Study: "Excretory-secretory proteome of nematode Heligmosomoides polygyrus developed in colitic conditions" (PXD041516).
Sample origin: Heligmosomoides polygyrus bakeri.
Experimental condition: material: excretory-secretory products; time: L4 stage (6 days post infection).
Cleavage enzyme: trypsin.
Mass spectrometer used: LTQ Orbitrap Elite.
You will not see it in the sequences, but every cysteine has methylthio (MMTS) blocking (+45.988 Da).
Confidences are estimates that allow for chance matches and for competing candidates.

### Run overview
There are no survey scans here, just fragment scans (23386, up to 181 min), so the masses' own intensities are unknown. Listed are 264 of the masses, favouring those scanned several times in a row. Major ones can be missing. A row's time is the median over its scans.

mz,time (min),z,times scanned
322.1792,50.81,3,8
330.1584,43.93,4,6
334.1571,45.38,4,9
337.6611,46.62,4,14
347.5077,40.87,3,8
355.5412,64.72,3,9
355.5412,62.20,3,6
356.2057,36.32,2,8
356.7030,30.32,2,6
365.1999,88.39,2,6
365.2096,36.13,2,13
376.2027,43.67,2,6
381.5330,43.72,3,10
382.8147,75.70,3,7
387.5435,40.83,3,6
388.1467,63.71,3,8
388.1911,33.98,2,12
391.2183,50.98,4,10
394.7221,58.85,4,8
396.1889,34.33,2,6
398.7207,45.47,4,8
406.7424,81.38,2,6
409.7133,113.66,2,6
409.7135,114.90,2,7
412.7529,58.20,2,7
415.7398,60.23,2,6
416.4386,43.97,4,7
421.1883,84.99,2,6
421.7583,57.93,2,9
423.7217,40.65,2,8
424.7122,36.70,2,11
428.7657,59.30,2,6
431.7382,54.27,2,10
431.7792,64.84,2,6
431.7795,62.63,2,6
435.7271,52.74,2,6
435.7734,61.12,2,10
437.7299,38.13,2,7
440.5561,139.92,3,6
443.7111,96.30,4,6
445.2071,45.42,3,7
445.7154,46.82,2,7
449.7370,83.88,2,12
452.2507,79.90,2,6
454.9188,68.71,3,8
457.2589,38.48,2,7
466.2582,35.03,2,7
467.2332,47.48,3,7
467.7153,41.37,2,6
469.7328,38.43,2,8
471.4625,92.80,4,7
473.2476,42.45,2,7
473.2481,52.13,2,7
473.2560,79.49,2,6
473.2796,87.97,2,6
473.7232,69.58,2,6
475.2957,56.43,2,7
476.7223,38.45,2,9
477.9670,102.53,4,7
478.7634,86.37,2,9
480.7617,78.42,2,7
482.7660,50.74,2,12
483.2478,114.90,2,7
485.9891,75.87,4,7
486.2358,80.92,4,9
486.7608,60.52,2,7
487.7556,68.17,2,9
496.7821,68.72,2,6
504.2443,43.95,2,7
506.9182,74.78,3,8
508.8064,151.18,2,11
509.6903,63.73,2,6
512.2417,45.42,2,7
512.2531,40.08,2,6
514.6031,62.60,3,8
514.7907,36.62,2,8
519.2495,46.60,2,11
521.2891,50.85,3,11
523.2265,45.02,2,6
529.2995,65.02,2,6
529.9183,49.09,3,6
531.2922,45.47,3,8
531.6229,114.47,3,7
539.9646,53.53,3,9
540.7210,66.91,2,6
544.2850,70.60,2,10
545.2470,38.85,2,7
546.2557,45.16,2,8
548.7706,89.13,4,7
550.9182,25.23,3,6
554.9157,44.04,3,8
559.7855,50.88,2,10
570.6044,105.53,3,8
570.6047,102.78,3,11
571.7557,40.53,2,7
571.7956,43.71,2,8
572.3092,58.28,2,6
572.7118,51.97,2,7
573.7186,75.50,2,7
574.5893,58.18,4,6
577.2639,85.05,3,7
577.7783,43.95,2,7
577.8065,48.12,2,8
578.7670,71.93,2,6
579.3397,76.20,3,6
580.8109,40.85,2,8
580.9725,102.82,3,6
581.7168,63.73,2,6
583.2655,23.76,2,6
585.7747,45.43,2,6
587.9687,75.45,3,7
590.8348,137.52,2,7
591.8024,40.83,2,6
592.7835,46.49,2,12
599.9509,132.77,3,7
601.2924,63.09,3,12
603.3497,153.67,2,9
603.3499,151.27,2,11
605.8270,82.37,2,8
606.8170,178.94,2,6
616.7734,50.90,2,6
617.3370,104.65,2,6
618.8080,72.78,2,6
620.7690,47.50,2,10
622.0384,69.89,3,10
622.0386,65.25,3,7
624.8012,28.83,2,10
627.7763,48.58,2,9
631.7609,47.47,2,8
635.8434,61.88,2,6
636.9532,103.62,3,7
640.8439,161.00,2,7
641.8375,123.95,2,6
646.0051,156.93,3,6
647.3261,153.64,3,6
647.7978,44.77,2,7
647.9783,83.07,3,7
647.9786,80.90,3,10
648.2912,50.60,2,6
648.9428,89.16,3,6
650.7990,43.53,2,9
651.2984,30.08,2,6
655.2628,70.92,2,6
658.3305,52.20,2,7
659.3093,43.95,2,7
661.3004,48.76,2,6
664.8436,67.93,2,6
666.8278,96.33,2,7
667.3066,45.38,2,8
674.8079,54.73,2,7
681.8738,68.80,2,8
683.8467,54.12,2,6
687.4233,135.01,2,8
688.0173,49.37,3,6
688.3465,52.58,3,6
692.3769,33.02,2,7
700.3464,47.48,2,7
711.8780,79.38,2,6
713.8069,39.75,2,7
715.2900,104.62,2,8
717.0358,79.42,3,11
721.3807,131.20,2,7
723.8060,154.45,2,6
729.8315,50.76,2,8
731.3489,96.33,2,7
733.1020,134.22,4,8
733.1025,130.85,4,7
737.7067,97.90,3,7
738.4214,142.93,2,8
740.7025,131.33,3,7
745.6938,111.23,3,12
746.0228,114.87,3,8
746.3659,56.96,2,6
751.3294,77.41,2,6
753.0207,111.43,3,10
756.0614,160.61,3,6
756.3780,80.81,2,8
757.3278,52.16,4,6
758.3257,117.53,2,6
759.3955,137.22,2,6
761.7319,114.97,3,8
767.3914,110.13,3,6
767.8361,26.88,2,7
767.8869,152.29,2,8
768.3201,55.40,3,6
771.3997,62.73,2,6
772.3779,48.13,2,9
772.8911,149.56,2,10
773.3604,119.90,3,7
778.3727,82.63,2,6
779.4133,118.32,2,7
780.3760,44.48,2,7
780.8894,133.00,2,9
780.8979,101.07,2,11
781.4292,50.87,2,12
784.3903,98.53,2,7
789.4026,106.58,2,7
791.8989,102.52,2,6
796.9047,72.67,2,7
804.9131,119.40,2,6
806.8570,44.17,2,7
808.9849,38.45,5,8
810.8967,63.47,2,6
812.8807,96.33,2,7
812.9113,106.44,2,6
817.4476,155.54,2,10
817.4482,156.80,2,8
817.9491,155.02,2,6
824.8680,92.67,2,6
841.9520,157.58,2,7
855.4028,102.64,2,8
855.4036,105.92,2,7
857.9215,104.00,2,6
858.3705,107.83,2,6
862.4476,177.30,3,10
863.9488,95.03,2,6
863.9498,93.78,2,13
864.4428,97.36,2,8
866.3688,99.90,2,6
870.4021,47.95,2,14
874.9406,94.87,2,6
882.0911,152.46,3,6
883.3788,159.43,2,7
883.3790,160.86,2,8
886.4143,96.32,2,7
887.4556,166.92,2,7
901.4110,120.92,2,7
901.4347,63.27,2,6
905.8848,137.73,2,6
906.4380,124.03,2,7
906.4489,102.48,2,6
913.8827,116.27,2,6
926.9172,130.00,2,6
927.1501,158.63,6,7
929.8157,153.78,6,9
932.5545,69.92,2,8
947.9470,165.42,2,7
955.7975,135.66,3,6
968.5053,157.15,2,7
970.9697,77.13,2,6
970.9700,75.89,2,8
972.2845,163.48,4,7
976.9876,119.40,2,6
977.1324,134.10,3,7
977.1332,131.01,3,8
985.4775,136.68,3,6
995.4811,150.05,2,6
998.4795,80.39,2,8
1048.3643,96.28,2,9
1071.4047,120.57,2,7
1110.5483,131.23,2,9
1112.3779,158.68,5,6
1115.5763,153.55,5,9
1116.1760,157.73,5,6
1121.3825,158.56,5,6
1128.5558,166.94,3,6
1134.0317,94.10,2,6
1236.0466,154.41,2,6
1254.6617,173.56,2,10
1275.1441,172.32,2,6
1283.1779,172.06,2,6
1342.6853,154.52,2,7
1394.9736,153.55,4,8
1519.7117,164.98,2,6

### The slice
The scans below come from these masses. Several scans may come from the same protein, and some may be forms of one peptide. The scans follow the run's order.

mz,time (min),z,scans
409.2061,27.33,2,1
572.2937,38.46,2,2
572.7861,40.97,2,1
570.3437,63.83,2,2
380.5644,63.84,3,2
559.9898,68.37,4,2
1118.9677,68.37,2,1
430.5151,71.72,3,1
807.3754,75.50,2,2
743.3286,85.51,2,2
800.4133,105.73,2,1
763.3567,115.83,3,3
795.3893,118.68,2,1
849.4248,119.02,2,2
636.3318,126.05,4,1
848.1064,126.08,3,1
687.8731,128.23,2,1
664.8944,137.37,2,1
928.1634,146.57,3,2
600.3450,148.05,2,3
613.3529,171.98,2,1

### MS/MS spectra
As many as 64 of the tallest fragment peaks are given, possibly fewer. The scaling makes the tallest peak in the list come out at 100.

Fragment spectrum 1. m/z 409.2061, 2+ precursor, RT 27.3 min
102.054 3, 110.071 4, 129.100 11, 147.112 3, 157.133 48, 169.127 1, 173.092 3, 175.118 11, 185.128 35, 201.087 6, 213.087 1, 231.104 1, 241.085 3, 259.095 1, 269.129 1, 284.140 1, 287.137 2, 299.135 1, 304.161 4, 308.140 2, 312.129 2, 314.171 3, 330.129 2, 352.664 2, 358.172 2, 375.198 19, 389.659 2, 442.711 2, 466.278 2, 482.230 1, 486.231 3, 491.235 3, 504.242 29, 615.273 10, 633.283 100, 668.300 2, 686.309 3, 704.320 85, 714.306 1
Interpretation: ALEEAER [moderate] / LAEEAER [very low]
Peak identities (top candidate):
m/z 102.054: immonium E
m/z 157.133: a2+
m/z 173.092: internal-EA-CO
m/z 175.118: y1+
m/z 185.128: b2+
m/z 201.087: internal-EA
m/z 259.095: internal-EE
m/z 287.137: y2-NH3+
m/z 304.161: y2+
m/z 308.140: y5-H2O++
m/z 314.171: b3+
m/z 330.129: internal-EEA
m/z 358.172: y3-NH3+
m/z 375.198: y3+
m/z 486.231: y4-H2O+
m/z 504.242: y4+
m/z 615.273: y5-H2O+
m/z 633.283: y5+

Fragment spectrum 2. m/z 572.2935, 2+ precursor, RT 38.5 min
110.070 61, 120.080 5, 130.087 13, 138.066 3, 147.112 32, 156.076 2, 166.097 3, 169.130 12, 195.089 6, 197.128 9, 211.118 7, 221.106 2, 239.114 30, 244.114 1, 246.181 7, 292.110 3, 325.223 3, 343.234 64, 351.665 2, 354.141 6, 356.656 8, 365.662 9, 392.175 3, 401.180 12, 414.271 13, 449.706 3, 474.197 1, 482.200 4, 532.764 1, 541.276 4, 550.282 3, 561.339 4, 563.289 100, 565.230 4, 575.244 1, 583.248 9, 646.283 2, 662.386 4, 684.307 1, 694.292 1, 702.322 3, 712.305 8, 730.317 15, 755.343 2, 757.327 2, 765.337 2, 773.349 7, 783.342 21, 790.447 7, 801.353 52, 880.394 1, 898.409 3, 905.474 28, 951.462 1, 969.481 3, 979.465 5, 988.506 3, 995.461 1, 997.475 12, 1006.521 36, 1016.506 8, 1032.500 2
Interpretation: HTDQTFAPVK [very high]
Peak identities:
m/z 110.070: immonium H
m/z 120.080: immonium F
m/z 130.087: y1-NH3+
m/z 147.112: y1+
m/z 197.128: internal-PV
m/z 211.118: a2+
m/z 221.106: b2-H2O+
m/z 239.114: b2+
m/z 246.181: y2+
m/z 325.223: y3-H2O+
m/z 343.234: y3+
m/z 354.141: b3+
m/z 356.656: b6-H2O++
m/z 365.662: b6++
m/z 392.175: b7-H2O++
m/z 401.180: b7++
m/z 414.271: y4+
m/z 449.706: b8++
m/z 482.200: b4+
m/z 561.339: y5+
m/z 563.289: p-H2O++
m/z 583.248: b5+
m/z 662.386: y6+
m/z 702.322: a6+
m/z 712.305: b6-H2O+
m/z 730.317: b6+
m/z 783.342: b7-H2O+
m/z 790.447: y7+
m/z 801.353: b7+
m/z 880.394: b8-H2O+
m/z 898.409: b8+
m/z 905.474: y8+
m/z 969.481: a9+
m/z 979.465: b9-H2O+
m/z 988.506: y9-H2O+
m/z 997.475: b9+
m/z 1006.521: y9+

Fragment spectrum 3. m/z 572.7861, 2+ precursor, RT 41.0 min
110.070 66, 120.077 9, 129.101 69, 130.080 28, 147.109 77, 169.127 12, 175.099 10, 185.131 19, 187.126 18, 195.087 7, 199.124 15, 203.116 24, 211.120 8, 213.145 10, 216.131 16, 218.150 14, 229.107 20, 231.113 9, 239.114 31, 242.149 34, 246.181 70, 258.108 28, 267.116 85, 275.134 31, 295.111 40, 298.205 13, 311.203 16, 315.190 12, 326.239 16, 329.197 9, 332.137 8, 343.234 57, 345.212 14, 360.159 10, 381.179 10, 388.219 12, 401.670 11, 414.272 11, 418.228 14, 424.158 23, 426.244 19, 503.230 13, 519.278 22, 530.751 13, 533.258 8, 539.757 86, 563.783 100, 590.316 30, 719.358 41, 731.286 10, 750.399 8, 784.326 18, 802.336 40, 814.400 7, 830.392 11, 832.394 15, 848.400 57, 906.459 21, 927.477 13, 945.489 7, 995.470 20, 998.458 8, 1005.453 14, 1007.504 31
Relative to scan 2, the neutral mass is about 0.99 Da heavier. Recurring here: that scan's b2+, y2+, y3+ and y4+. Moved by the same mass, divided by the ion's charge: scan 2's b7+ to 802.336, b7++ to 401.670, b9+ to 998.458, y8+ to 906.459, y9+ to 1007.504.
Interpretation: HTDQ[Deamidated]TFAPVK [high]
Peak identities:
m/z 110.070: immonium H
m/z 129.101: y1-H2O+
m/z 211.120: a2+
m/z 239.114: b2+
m/z 246.181: y2+
m/z 343.234: y3+
m/z 401.670: b7++
m/z 414.272: y4+
m/z 563.783: p-H2O++
m/z 784.326: b7-H2O+
m/z 802.336: b7+
m/z 906.459: y8+
m/z 998.458: b9+
m/z 1007.504: y9+

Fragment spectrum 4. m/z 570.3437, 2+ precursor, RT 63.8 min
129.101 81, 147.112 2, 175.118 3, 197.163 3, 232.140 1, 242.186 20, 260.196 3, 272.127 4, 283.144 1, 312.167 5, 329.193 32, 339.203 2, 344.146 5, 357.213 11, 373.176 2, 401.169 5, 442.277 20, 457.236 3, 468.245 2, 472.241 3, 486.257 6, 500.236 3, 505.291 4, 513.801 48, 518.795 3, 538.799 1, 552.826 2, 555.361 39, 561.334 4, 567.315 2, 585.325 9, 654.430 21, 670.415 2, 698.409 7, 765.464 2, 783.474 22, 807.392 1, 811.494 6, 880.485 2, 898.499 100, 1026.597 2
Interpretation: LKDEVLLPGR [very high]
Peak identities:
m/z 175.118: y1+
m/z 232.140: y2+
m/z 242.186: b2+
m/z 312.167: y3-NH3+
m/z 329.193: y3+
m/z 339.203: b3-H2O+
m/z 344.146: internal-DEV
m/z 357.213: b3+
m/z 442.277: y4+
m/z 468.245: b4-H2O+
m/z 472.241: internal-KDEV
m/z 486.257: b4+
m/z 505.291: y9-NH3++
m/z 513.801: y9++
m/z 555.361: y5+
m/z 561.334: p-H2O++
m/z 567.315: b5-H2O+
m/z 585.325: b5+
m/z 654.430: y6+
m/z 670.415: a6+
m/z 698.409: b6+
m/z 765.464: y7-H2O+
m/z 783.474: y7+
m/z 811.494: b7+
m/z 880.485: y8-H2O+
m/z 898.499: y8+
m/z 1026.597: y9+

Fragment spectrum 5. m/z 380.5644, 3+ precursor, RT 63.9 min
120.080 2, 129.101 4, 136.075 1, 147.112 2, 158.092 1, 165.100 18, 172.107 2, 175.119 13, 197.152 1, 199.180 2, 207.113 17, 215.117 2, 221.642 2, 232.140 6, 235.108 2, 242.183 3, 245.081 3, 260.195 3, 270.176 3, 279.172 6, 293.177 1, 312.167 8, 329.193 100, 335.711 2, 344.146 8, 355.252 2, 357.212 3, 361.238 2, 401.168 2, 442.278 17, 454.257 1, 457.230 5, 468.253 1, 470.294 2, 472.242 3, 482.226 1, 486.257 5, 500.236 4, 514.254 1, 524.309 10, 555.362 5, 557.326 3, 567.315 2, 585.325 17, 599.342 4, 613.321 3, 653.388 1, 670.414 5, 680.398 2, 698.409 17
The same neutral mass as scan 4, in a different charge state and at about the same time. Shared peaks include that scan's b4+, b5+, b6+, y1+, y2+, y3+, y4+ and y5+.
Interpretation: LKDEVLLPGR [very high]
Peak identities:
m/z 158.092: y1-NH3+
m/z 165.100: y3++
m/z 175.119: y1+
m/z 215.117: y2-NH3+
m/z 221.642: y4++
m/z 232.140: y2+
m/z 242.183: b2+
m/z 312.167: y3-NH3+
m/z 329.193: y3+
m/z 344.146: internal-DEV
m/z 357.212: b3+
m/z 442.278: y4+
m/z 457.230: internal-DEVL
m/z 472.242: internal-KDEV
m/z 486.257: b4+
m/z 555.362: y5+
m/z 557.326: a5+
m/z 567.315: b5-H2O+
m/z 585.325: b5+
m/z 670.414: a6+
m/z 680.398: b6-H2O+
m/z 698.409: b6+

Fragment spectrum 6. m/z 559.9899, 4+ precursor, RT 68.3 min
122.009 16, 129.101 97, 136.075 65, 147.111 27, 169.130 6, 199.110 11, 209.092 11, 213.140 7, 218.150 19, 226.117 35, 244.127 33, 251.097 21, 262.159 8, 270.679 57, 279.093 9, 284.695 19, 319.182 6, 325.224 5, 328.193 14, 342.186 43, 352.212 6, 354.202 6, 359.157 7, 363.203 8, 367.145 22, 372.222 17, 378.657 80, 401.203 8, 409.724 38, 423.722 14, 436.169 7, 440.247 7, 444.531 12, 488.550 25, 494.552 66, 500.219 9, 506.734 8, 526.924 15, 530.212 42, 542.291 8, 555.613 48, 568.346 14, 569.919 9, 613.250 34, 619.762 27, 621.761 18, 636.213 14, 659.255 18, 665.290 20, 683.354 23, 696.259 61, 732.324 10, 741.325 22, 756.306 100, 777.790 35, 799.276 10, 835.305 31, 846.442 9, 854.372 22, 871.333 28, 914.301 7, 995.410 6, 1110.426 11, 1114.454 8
Interpretation: DKKPVDYCQDKDPEYCAK [very high]
Peak identities:
m/z 129.101: y1-H2O+
m/z 136.075: immonium Y
m/z 147.111: y1+
m/z 218.150: y2+
m/z 226.117: b2-H2O+
m/z 244.127: b2+
m/z 325.224: internal-KPV
m/z 342.186: b6++
m/z 359.157: internal-DKD
m/z 367.145: y3+
m/z 372.222: b3+
m/z 378.657: y6++
m/z 423.722: b7++
m/z 436.169: y7++
m/z 494.552: b12+++
m/z 500.219: y8++
m/z 530.212: y4+
m/z 568.346: b5+
m/z 569.919: b14+++
m/z 613.250: y10-NH3++
m/z 619.762: b10++
m/z 621.761: y10++
m/z 659.255: y5+
m/z 696.259: y11++
m/z 732.324: b12-H2O++
m/z 741.325: b12++
m/z 756.306: y6+
m/z 777.790: y12++
m/z 835.305: y13++
m/z 846.442: b7+
m/z 854.372: b14++
m/z 871.333: y7+
m/z 1114.454: y9+

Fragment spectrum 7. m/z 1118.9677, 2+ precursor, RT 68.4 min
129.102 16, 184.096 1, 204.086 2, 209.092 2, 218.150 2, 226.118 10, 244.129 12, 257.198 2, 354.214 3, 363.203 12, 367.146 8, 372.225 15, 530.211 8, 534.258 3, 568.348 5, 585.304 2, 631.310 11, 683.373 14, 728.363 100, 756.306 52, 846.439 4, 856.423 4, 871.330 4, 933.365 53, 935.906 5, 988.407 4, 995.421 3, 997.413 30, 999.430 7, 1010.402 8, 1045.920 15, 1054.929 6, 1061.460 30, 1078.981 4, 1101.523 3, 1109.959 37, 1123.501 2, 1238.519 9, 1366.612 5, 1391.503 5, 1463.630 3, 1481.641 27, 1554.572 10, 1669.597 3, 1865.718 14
Same neutral mass as scan 6, in a different charge state and at about the same time. The peaks in common include that scan's b3+, b5+, b7+, y2+, y3+, y4+, y6+ and y7+.
Interpretation: DKKPVDYCQDKDPEYCAK [very high]
Peak identities:
m/z 129.102: y1-H2O+
m/z 218.150: y2+
m/z 226.118: b2-H2O+
m/z 244.129: b2+
m/z 257.198: internal-KK
m/z 354.214: b3-H2O+
m/z 367.146: y3+
m/z 372.225: b3+
m/z 530.211: y4+
m/z 568.348: b5+
m/z 683.373: b6+
m/z 756.306: y6+
m/z 846.439: b7+
m/z 871.330: y7+
m/z 933.365: y15++
m/z 935.906: b15++
m/z 988.407: y16-H2O++
m/z 997.413: y16++
m/z 999.430: y8+
m/z 1010.402: b16++
m/z 1045.920: b17++
m/z 1061.460: y17++
m/z 1109.959: p-H2O++
m/z 1123.501: b9+
m/z 1238.519: b10+
m/z 1366.612: b11+
m/z 1391.503: y11+
m/z 1463.630: b12-H2O+
m/z 1481.641: b12+
m/z 1554.572: y12+
m/z 1669.597: y13+
m/z 1865.718: y15+

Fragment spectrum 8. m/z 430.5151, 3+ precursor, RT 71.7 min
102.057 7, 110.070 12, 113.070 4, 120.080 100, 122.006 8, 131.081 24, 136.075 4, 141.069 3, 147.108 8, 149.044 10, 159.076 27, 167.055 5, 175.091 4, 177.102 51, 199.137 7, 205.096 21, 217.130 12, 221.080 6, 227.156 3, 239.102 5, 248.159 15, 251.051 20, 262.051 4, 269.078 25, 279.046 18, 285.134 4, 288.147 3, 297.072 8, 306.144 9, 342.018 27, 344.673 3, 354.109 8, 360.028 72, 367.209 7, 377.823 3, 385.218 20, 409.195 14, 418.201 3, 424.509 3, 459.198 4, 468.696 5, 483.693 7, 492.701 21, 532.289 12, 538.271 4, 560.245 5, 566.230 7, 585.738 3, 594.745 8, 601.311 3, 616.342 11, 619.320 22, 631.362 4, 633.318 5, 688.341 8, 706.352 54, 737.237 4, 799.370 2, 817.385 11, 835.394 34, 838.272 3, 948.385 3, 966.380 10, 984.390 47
Interpretation: TGFCESSFHTK [very high]
Peak identities:
m/z 110.070: immonium H
m/z 120.080: immonium F
m/z 131.081: a2+
m/z 159.076: b2+
m/z 177.102: internal-GF-CO
m/z 205.096: internal-GF
m/z 248.159: y2+
m/z 251.051: internal-CE-CO
m/z 269.078: internal-FC-CO
m/z 279.046: internal-CE
m/z 285.134: internal-FH
m/z 297.072: internal-FC
m/z 306.144: b3+
m/z 344.673: y6-H2O++
m/z 367.209: y3-H2O+
m/z 377.823: y9+++
m/z 385.218: y3+
m/z 409.195: y7-H2O++
m/z 418.201: y7++
m/z 424.509: p-H2O+++
m/z 459.198: internal-SSFH
m/z 483.693: y8-H2O++
m/z 492.701: y8++
m/z 532.289: y4+
m/z 566.230: y9++
m/z 585.738: y10-H2O++
m/z 594.745: y10++
m/z 601.311: y5-H2O+
m/z 619.320: y5+
m/z 688.341: y6-H2O+
m/z 706.352: y6+
m/z 817.385: y7-H2O+
m/z 835.394: y7+
m/z 966.380: y8-H2O+
m/z 984.390: y8+

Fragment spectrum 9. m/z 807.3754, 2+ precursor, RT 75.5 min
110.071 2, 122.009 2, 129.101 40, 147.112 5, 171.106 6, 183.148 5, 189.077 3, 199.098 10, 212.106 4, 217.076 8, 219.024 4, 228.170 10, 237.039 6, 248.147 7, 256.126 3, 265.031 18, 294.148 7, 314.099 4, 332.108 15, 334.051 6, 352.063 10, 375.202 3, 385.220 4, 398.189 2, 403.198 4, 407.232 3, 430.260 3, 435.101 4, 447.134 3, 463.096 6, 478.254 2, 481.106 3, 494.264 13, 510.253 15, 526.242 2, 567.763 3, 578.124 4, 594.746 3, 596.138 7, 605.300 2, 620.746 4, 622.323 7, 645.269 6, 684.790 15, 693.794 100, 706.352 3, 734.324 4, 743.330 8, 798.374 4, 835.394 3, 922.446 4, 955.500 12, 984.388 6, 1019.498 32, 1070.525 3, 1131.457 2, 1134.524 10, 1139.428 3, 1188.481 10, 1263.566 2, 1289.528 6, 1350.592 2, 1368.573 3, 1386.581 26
Relative to scan 8, the neutral mass is about 324.21 Da heavier. Shared peaks include scan 8's y3+, y6+, y7+, y8+ and y10++.
Interpretation: KVPTGFCESSFHTK [very high]
Peak identities:
m/z 110.071: immonium H
m/z 129.101: y1-H2O+
m/z 147.112: y1+
m/z 228.170: b2+
m/z 385.220: y3+
m/z 403.198: internal-PTGF
m/z 594.746: y10++
m/z 645.269: y11++
m/z 684.790: y12-H2O++
m/z 693.794: y12++
m/z 706.352: y6+
m/z 734.324: b13++
m/z 743.330: y13++
m/z 798.374: p-H2O++
m/z 835.394: y7+
m/z 984.388: y8+
m/z 1131.457: y9+
m/z 1188.481: y10+
m/z 1289.528: y11+
m/z 1368.573: y12-H2O+
m/z 1386.581: y12+

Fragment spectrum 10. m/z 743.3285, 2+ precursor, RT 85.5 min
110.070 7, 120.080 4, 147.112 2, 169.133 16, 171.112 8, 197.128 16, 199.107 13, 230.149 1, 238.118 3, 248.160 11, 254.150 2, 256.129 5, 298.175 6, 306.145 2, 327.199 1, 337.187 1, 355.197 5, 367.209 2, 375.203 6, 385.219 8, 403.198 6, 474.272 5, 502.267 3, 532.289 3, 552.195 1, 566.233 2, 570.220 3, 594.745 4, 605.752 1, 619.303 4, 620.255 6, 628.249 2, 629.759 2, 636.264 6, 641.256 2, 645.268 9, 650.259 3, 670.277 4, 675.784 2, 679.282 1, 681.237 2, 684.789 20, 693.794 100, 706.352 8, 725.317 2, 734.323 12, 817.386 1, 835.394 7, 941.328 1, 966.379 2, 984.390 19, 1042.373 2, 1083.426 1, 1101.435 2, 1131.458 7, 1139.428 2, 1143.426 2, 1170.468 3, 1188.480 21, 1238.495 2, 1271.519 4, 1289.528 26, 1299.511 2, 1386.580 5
Compared with scan 9, this peptide measures about 128.09 Da lighter. Recurring here: that scan's y8+, y9+, y10+, y10++, y11+, y11++, y12+ and y12++. Shifted by that mass, divided by the ion's charge: scan 9's b13++ to 670.277 (b12++ here).
Interpretation: VPTGFCESSFHTK [very high]
Peak identities:
m/z 110.070: immonium H
m/z 120.080: immonium F
m/z 147.112: y1+
m/z 169.133: a2+
m/z 171.112: internal-PT-CO
m/z 197.128: b2+
m/z 199.107: internal-PT
m/z 230.149: y2-H2O+
m/z 238.118: internal-PTG-H2O
m/z 248.160: y2+
m/z 256.129: internal-PTG
m/z 298.175: b3+
m/z 306.145: internal-TGF
m/z 337.187: b4-H2O+
m/z 355.197: b4+
m/z 367.209: y3-H2O+
m/z 385.219: y3+
m/z 403.198: internal-PTGF
m/z 474.272: a5+
m/z 502.267: b5+
m/z 532.289: y4+
m/z 552.195: internal-PTGFC
m/z 566.233: y9++
m/z 594.745: y10++
m/z 636.264: y11-H2O++
m/z 645.268: y11++
m/z 670.277: b12++
m/z 681.237: internal-PTGFCE
m/z 684.789: y12-H2O++
m/z 693.794: y12++
m/z 706.352: y6+
m/z 734.323: p-H2O++
m/z 817.386: y7-H2O+
m/z 835.394: y7+
m/z 966.379: y8-H2O+
m/z 984.390: y8+
m/z 1083.426: b10-H2O+
m/z 1101.435: b10+
m/z 1131.458: y9+
m/z 1170.468: y10-H2O+
m/z 1188.480: y10+
m/z 1238.495: b11+
m/z 1271.519: y11-H2O+
m/z 1289.528: y11+
m/z 1386.580: y12+

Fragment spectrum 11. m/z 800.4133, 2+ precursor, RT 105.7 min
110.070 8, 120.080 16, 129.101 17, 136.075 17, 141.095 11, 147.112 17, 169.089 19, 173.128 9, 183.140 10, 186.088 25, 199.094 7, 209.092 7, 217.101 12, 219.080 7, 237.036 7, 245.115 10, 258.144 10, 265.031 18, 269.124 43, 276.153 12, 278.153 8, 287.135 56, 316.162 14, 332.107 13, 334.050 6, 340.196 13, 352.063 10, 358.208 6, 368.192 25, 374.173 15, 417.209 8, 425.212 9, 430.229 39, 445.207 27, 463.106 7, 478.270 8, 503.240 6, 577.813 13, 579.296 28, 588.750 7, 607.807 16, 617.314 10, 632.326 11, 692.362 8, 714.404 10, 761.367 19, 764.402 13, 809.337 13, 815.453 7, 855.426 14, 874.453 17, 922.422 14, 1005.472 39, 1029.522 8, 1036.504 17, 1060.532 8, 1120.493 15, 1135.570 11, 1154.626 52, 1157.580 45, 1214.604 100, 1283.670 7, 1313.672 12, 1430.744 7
Interpretation: ANTVGPWLENELEK [high]
Peak identities:
m/z 129.101: y1-H2O+
m/z 147.112: y1+
m/z 186.088: b2+
m/z 258.144: y2-H2O+
m/z 269.124: b3-H2O+
m/z 276.153: y2+
m/z 287.135: b3+
m/z 368.192: b4-H2O+
m/z 425.212: b5-H2O+
m/z 579.296: y9++
m/z 607.807: y10++
m/z 632.326: y5+
m/z 761.367: y6+
m/z 874.453: y7+
m/z 1060.532: y8+
m/z 1157.580: y9+
m/z 1214.604: y10+
m/z 1313.672: y11+

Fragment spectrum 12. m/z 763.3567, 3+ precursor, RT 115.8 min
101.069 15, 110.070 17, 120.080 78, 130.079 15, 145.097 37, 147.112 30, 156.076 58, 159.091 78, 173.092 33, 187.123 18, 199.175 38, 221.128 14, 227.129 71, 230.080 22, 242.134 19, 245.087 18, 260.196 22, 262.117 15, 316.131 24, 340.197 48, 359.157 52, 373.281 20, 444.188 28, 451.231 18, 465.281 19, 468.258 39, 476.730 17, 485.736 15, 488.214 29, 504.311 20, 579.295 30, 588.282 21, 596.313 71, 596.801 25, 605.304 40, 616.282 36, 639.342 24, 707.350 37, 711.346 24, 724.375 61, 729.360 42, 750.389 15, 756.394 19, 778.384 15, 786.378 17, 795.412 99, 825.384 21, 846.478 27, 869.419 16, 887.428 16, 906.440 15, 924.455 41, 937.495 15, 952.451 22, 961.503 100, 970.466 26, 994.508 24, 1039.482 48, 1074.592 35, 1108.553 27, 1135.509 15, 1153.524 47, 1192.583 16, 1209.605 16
Interpretation: unidentified

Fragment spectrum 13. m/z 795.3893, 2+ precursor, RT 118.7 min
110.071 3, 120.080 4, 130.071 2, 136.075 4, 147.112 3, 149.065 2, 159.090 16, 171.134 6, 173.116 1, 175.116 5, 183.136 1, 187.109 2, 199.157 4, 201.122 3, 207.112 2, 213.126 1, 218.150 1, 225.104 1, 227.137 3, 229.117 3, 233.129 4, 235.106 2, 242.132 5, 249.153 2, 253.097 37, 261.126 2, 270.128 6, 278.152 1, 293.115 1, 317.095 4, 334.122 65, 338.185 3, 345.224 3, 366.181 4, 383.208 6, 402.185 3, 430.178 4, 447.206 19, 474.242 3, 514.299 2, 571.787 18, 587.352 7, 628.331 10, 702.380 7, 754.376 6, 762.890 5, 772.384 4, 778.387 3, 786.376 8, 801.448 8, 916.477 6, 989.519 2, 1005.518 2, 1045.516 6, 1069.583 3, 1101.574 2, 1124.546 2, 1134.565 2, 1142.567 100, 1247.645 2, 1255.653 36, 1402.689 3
Interpretation: WM[Oxidation]LPEDVDLEAVR with an M+1 precursor [very high]
Peak identities:
m/z 159.090: immonium W
m/z 201.122: internal-DL-CO
m/z 229.117: internal-DL
m/z 261.126: internal-M[Oxidation]L
m/z 334.122: b2+
m/z 345.224: y3+
m/z 383.208: b3-CH4SO+
m/z 447.206: b3+
m/z 571.787: y10++
m/z 587.352: y5+
m/z 628.331: y11++
m/z 702.380: y6+
m/z 762.890: p-CH4SO++
m/z 786.376: p-NH3++
m/z 801.448: y7+
m/z 916.477: y8+
m/z 1045.516: y9+
m/z 1142.567: y10+
m/z 1255.653: y11+
m/z 1402.689: y12+

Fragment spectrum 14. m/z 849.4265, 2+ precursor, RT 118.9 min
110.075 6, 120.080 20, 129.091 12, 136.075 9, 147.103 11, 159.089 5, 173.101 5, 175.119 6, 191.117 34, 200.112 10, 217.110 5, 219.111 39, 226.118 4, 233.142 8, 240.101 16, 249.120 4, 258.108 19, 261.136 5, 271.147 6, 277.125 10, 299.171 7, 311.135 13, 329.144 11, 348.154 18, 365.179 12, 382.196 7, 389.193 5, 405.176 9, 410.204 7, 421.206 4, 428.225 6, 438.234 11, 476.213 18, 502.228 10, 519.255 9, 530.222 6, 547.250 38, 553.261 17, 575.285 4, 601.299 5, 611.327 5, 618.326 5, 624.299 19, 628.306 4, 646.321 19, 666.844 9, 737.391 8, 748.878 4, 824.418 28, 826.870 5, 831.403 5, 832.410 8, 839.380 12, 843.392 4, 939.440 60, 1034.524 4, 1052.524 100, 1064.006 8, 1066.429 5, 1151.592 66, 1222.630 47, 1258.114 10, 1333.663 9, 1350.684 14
Interpretation: AFEQAVIDSLADQYK [very high]
Peak identities:
m/z 120.080: immonium F
m/z 136.075: immonium Y
m/z 191.117: a2+
m/z 219.111: b2+
m/z 258.108: internal-EQ
m/z 299.171: internal-QAV
m/z 311.135: internal-EQA-H2O
m/z 329.144: internal-EQA
m/z 348.154: b3+
m/z 405.176: internal-FEQ
m/z 421.206: y3-NH3+
m/z 438.234: y3+
m/z 476.213: b4+
m/z 519.255: a5+
m/z 530.222: b5-NH3+
m/z 547.250: b5+
m/z 553.261: y4+
m/z 618.326: a6+
m/z 624.299: y5+
m/z 628.306: b6-H2O+
m/z 646.321: b6+
m/z 666.844: y12-H2O++
m/z 824.418: y7+
m/z 939.440: y8+
m/z 1052.524: y9+
m/z 1151.592: y10+
m/z 1222.630: y11+
m/z 1333.663: y12-NH3+
m/z 1350.684: y12+

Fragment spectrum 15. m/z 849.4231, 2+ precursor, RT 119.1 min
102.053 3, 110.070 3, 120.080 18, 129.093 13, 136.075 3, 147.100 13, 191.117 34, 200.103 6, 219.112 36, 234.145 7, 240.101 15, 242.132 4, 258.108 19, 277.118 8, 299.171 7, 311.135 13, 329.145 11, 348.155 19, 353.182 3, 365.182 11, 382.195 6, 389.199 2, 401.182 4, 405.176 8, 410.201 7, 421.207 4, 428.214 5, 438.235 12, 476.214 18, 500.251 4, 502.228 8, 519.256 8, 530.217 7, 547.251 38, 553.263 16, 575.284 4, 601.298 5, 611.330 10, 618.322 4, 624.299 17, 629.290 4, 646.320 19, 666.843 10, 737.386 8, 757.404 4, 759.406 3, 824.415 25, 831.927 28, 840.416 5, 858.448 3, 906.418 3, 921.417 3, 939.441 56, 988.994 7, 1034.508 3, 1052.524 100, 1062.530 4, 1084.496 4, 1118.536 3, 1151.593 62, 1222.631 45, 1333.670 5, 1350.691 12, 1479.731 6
The same precursor as scan 14 and at about the same time. The peaks in common include scan 14's y4+, y5+, y7+, y8+, y9+, y10+, y11+ and y12+.
Interpretation: AFEQAVIDSLADQYK [very high]
Peak identities:
m/z 120.080: immonium F
m/z 136.075: immonium Y
m/z 191.117: a2+
m/z 200.103: internal-QA
m/z 219.112: b2+
m/z 258.108: internal-EQ
m/z 277.118: internal-FE
m/z 299.171: internal-QAV
m/z 311.135: internal-EQA-H2O
m/z 329.145: internal-EQA
m/z 348.155: b3+
m/z 405.176: internal-FEQ
m/z 421.207: y3-NH3+
m/z 428.214: internal-EQAV
m/z 438.235: y3+
m/z 476.214: b4+
m/z 519.256: a5+
m/z 547.251: b5+
m/z 553.263: y4+
m/z 618.322: a6+
m/z 624.299: y5+
m/z 629.290: b6-NH3+
m/z 646.320: b6+
m/z 666.843: y12-H2O++
m/z 737.386: y6+
m/z 759.406: b7+
m/z 824.415: y7+
m/z 840.416: p-H2O++
m/z 939.441: y8+
m/z 1034.508: y9-H2O+
m/z 1052.524: y9+
m/z 1151.593: y10+
m/z 1222.631: y11+
m/z 1333.670: y12-NH3+
m/z 1350.691: y12+
m/z 1479.731: y13+

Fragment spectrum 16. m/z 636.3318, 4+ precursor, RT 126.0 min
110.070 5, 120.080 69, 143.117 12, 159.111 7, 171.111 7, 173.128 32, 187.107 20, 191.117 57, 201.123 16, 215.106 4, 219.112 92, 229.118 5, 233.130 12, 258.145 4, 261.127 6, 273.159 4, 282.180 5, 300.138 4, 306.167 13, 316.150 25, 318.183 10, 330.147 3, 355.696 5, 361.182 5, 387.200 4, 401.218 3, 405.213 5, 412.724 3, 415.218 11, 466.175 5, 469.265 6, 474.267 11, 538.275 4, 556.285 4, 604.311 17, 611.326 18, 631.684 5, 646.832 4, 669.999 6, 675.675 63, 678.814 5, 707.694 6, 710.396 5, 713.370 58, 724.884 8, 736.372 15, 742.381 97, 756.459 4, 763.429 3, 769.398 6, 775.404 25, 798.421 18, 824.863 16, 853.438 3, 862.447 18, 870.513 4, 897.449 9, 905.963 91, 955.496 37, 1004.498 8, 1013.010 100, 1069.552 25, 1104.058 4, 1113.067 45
Interpretation: FAVSLDVSQFRPEELNVHLEGR [very high]
Peak identities:
m/z 110.070: immonium H
m/z 120.080: immonium F
m/z 143.117: internal-AV-CO
m/z 159.111: internal-VS-CO
m/z 171.111: internal-AV
m/z 173.128: internal-SL-CO
m/z 187.107: internal-VS
m/z 191.117: a2+
m/z 201.123: internal-SL
m/z 219.112: b2+
m/z 229.118: internal-LD
m/z 258.145: internal-AVS
m/z 306.167: y5++
m/z 316.150: internal-SLD
m/z 318.183: b3+
m/z 355.696: y6++
m/z 361.182: y3+
m/z 387.200: b4-H2O+
m/z 405.213: b4+
m/z 412.724: y7++
m/z 415.218: internal-VSLD
m/z 469.265: y8++
m/z 474.267: y4+
m/z 604.311: y15+++
m/z 611.326: y5+
m/z 646.832: y11++
m/z 675.675: y17+++
m/z 710.396: y6+
m/z 713.370: y18+++
m/z 724.884: y12++
m/z 742.381: y19+++
m/z 775.404: y20+++
m/z 798.421: y13++
m/z 853.438: y14-H2O++
m/z 862.447: y14++
m/z 897.449: y15-NH3++
m/z 905.963: y15++
m/z 955.496: y16++
m/z 1004.498: y17-NH3++
m/z 1013.010: y17++
m/z 1069.552: y18++
m/z 1104.058: y19-H2O++
m/z 1113.067: y19++

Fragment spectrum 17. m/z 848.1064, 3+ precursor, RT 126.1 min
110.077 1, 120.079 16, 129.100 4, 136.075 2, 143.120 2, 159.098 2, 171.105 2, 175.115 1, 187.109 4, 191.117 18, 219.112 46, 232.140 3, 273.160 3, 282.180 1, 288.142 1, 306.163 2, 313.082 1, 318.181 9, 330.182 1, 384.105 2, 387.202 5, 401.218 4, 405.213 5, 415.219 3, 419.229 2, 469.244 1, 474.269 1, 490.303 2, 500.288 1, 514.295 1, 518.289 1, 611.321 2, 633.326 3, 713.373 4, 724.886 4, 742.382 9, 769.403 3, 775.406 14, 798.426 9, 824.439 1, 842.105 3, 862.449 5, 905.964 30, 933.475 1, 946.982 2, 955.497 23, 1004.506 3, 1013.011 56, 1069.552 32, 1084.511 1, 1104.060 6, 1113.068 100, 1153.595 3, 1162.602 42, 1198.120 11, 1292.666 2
The same neutral mass as scan 16, in a different charge state and at about the same time. Shared peaks include scan 16's y14++, y15++, y16++, y17++, y18++, y19++, y19+++ and y20+++.
Interpretation: FAVSLDVSQFRPEELNVHLEGR [very high]
Peak identities:
m/z 120.079: immonium F
m/z 187.109: internal-VS
m/z 191.117: a2+
m/z 219.112: b2+
m/z 232.140: y2+
m/z 306.163: y5++
m/z 318.181: b3+
m/z 387.202: b4-H2O+
m/z 405.213: b4+
m/z 415.219: internal-VSLD
m/z 474.269: y4+
m/z 500.288: b5-H2O+
m/z 611.321: y5+
m/z 633.326: b6+
m/z 724.886: y12++
m/z 742.382: y19+++
m/z 775.406: y20+++
m/z 798.426: y13++
m/z 824.439: y7+
m/z 842.105: p-H2O+++
m/z 862.449: y14++
m/z 905.964: y15++
m/z 946.982: y16-NH3++
m/z 955.497: y16++
m/z 1004.506: y17-NH3++
m/z 1013.011: y17++
m/z 1069.552: y18++
m/z 1104.060: y19-H2O++
m/z 1113.068: y19++
m/z 1153.595: y20-H2O++
m/z 1162.602: y20++
m/z 1198.120: y21++
m/z 1292.666: y11+

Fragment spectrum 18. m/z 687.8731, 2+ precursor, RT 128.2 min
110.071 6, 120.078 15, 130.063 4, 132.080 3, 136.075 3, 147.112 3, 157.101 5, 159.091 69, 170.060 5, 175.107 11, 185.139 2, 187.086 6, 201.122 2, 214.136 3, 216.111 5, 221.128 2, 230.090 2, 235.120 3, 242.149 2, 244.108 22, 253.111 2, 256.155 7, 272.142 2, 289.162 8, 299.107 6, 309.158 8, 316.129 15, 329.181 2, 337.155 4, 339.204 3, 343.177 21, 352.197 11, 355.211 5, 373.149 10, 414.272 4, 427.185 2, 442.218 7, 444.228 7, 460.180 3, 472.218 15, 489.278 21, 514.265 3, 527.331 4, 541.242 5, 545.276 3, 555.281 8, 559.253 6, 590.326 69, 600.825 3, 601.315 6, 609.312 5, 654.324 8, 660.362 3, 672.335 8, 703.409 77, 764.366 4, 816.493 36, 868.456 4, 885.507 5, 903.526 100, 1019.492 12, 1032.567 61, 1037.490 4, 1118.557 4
Interpretation: VGWESLITSINR [very high]
Peak identities:
m/z 159.091: immonium W
m/z 201.122: internal-SL
m/z 244.108: internal-GW
m/z 289.162: y2+
m/z 316.129: internal-WE
m/z 343.177: b3+
m/z 373.149: internal-GWE
m/z 444.228: a4+
m/z 460.180: internal-GWES
m/z 472.218: b4+
m/z 489.278: y4+
m/z 541.242: b5-H2O+
m/z 559.253: b5+
m/z 590.326: y5+
m/z 600.825: y10-H2O++
m/z 601.315: y10-NH3++
m/z 654.324: b6-H2O+
m/z 672.335: b6+
m/z 703.409: y6+
m/z 816.493: y7+
m/z 868.456: b8-H2O+
m/z 885.507: y8-H2O+
m/z 903.526: y8+
m/z 1032.567: y9+

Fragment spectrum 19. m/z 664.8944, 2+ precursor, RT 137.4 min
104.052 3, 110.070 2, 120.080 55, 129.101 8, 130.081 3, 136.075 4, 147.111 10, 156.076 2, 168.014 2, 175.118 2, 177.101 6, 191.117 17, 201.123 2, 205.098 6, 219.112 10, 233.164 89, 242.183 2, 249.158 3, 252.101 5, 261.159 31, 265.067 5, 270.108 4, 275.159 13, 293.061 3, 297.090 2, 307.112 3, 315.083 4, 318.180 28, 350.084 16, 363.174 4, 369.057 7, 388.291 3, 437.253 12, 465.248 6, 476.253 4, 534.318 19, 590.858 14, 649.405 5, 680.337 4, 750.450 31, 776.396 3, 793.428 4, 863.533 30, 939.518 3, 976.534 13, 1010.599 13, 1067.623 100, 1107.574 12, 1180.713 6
Interpretation: FLGFITNFLKK with an M+1 precursor [very high]
Peak identities:
m/z 120.080: immonium F
m/z 129.101: y1-H2O+
m/z 147.111: y1+
m/z 177.101: internal-GF-CO
m/z 205.098: internal-GF
m/z 233.164: a2+
m/z 261.159: b2+
m/z 318.180: b3+
m/z 388.291: y3+
m/z 437.253: a4+
m/z 465.248: b4+
m/z 476.253: internal-FITN
m/z 534.318: y9++
m/z 590.858: y10++
m/z 649.405: y5+
m/z 750.450: y6+
m/z 776.396: b7-NH3+
m/z 793.428: b7+
m/z 863.533: y7+
m/z 1010.599: y8+
m/z 1067.623: y9+
m/z 1180.713: y10+

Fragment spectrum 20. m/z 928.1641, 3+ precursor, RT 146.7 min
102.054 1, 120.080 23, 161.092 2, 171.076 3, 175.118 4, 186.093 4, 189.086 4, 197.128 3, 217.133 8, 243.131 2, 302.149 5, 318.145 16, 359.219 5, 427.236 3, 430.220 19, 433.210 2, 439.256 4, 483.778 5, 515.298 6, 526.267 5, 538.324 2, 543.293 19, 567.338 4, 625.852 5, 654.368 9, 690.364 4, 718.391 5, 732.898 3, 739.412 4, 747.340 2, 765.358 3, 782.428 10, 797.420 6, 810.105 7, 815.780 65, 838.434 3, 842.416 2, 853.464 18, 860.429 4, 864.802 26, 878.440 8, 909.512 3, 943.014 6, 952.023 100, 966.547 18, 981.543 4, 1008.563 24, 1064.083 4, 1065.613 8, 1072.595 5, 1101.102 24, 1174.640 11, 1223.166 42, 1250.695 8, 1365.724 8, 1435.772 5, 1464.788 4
Interpretation: STFPFGQLPVLEVDGQVLAQSHAIAR with an M+2 precursor [very high]
Peak identities:
m/z 102.054: immonium E
m/z 120.080: immonium F
m/z 161.092: a2+
m/z 171.076: b2-H2O+
m/z 175.118: y1+
m/z 189.086: b2+
m/z 197.128: internal-PV
m/z 243.131: internal-LE
m/z 302.149: internal-PFG
m/z 318.145: b3-H2O+
m/z 427.236: y8++
m/z 433.210: b4+
m/z 439.256: internal-PVLE
m/z 483.778: y9++
m/z 538.324: internal-PVLEV
m/z 543.293: internal-PFGQL
m/z 567.338: y5+
m/z 625.852: y12++
m/z 654.368: y6+
m/z 732.898: y14++
m/z 747.340: b7-H2O+
m/z 765.358: b7+
m/z 782.428: y7+
m/z 797.420: y15++
m/z 815.780: y23+++
m/z 853.464: y8+
m/z 860.429: b8-H2O+
m/z 864.802: y24+++
m/z 878.440: b8+
m/z 943.014: y18-H2O++
m/z 952.023: y18++
m/z 966.547: y9+
m/z 1008.563: y19++
m/z 1064.083: y20-NH3++
m/z 1065.613: y10+
m/z 1072.595: y20++
m/z 1101.102: y21++
m/z 1174.640: y22++
m/z 1223.166: y23++
m/z 1250.695: y12+
m/z 1365.724: y13+
m/z 1464.788: y14+

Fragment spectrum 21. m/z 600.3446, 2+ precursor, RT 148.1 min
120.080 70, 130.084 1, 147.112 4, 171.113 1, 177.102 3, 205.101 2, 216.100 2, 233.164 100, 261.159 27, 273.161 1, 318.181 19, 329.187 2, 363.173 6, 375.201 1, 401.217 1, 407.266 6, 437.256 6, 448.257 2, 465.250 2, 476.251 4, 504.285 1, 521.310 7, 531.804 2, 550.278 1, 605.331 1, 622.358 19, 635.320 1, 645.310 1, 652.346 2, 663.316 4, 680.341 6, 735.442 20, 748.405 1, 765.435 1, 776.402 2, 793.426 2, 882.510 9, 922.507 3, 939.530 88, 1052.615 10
Interpretation: FLGFITNFLK [very high]
Peak identities:
m/z 120.080: immonium F
m/z 147.112: y1+
m/z 171.113: internal-LG
m/z 216.100: internal-TN
m/z 233.164: a2+
m/z 261.159: b2+
m/z 318.181: b3+
m/z 375.201: internal-NFL
m/z 407.266: y3+
m/z 437.256: a4+
m/z 465.250: b4+
m/z 476.251: internal-FITN
m/z 504.285: y4-NH3+
m/z 521.310: y4+
m/z 605.331: y5-NH3+
m/z 622.358: y5+
m/z 735.442: y6+
m/z 765.435: a7+
m/z 776.402: b7-NH3+
m/z 793.426: b7+
m/z 882.510: y7+
m/z 922.507: y8-NH3+
m/z 939.530: y8+
m/z 1052.615: y9+

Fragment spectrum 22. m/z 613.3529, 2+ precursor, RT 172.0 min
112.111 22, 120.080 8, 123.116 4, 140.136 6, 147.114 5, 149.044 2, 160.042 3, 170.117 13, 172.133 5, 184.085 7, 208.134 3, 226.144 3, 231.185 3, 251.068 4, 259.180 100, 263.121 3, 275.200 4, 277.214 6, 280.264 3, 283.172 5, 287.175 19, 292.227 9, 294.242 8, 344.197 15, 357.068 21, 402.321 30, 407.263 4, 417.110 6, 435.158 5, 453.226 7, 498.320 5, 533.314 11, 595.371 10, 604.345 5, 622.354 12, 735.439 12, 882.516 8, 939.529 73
Against scan 21, this peptide measures about 26.02 Da heavier. The peaks in common include that scan's y1+, y3+, y5+, y6+, y7+ and y8+. Moved by the same mass: that scan's b2+ to 287.175, b3+ to 344.197.
Interpretation: [Delta:H(2)C(2)]-FLGFITNFLK [high]
Peak identities:
m/z 120.080: immonium F
m/z 147.114: y1+
m/z 259.180: a2+
m/z 287.175: b2+
m/z 344.197: b3+
m/z 407.263: y3+
m/z 604.345: b5+
m/z 622.354: y5+
m/z 735.439: y6+
m/z 882.516: y7+
m/z 939.529: y8+

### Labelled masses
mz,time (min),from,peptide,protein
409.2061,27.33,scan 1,ALEEAER (uncertain),"EF-hand domain-containing protein (A0A183F3F5), if the peptide is right"
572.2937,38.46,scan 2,HTDQTFAPVK,glutathione transferase (A0A183GPP6)
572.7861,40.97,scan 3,HTDQ[Deamidated]TFAPVK,glutathione transferase (A0A183GPP6)
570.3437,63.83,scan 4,LKDEVLLPGR,glutathione transferase (A0A183GPP6)
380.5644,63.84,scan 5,LKDEVLLPGR,glutathione transferase (A0A183GPP6)
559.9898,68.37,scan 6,DKKPVDYCQDKDPEYCAK,ShKT domain-containing protein (A0A183GSK1)
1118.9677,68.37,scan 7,DKKPVDYCQDKDPEYCAK,ShKT domain-containing protein (A0A183GSK1)
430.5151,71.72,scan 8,TGFCESSFHTK,ShKT domain-containing protein (A0A183GSK1)
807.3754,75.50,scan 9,KVPTGFCESSFHTK,ShKT domain-containing protein (A0A183GSK1)
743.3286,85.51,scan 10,VPTGFCESSFHTK,ShKT domain-containing protein (A0A183GSK1)
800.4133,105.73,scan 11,ANTVGPWLENELEK,EF-hand domain-containing protein (A0A183F3F5)
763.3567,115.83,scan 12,not assigned,-
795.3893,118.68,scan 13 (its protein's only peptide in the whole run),WM[Oxidation]LPEDVDLEAVR with an M+1 precursor,SHSP domain-containing protein (A0A183GAY1) (rests on one peptide)
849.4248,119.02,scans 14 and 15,AFEQAVIDSLADQYK,glutathione transferase (A0A183GPP6)
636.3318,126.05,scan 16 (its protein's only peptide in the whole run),FAVSLDVSQFRPEELNVHLEGR,SHSP domain-containing protein (A0A183GAY1) (rests on one peptide)
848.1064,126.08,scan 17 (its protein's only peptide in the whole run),FAVSLDVSQFRPEELNVHLEGR,SHSP domain-containing protein (A0A183GAY1) (rests on one peptide)
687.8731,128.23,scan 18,VGWESLITSINR,EF-hand domain-containing protein (A0A183F3F5)
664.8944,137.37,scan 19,FLGFITNFLKK with an M+1 precursor,glutathione transferase (A0A183GPP6)
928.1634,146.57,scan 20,STFPFGQLPVLEVDGQVLAQSHAIAR with an M+2 precursor,glutathione transferase (A0A183GPP6)
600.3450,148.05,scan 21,FLGFITNFLK,glutathione transferase (A0A183GPP6)
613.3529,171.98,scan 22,[Delta:H(2)C(2)]-FLGFITNFLK,glutathione transferase (A0A183GPP6)

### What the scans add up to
- Scans 2, 3, 4, 5, 14, 15, 19, 20, 21 and 22: 6 peptides of glutathione transferase (HPBE_LOCUS24665, A0A183GPP6). These scans cover residues 34-69, 82-96, 131-140 and 143-153 of its 192 residues.
- Scans 6, 7, 8, 9 and 10: 4 peptides of ShKT domain-containing protein (HPBE_LOCUS25670, A0A183GSK1). These scans cover residues 23-54 of its 131 residues.
- Scans 11 and 18: 2 peptides of EF-hand domain-containing protein (A0A183F3F5). These scans cover residues 375-388 and 451-462 of its 594 residues. Scan 1 may belong here too.
- Scans 13, 16 and 17: 2 peptides of SHSP domain-containing protein (HPBE_LOCUS19214, A0A183GAY1). These scans cover residues 56-77 and 102-114 of its 149 residues.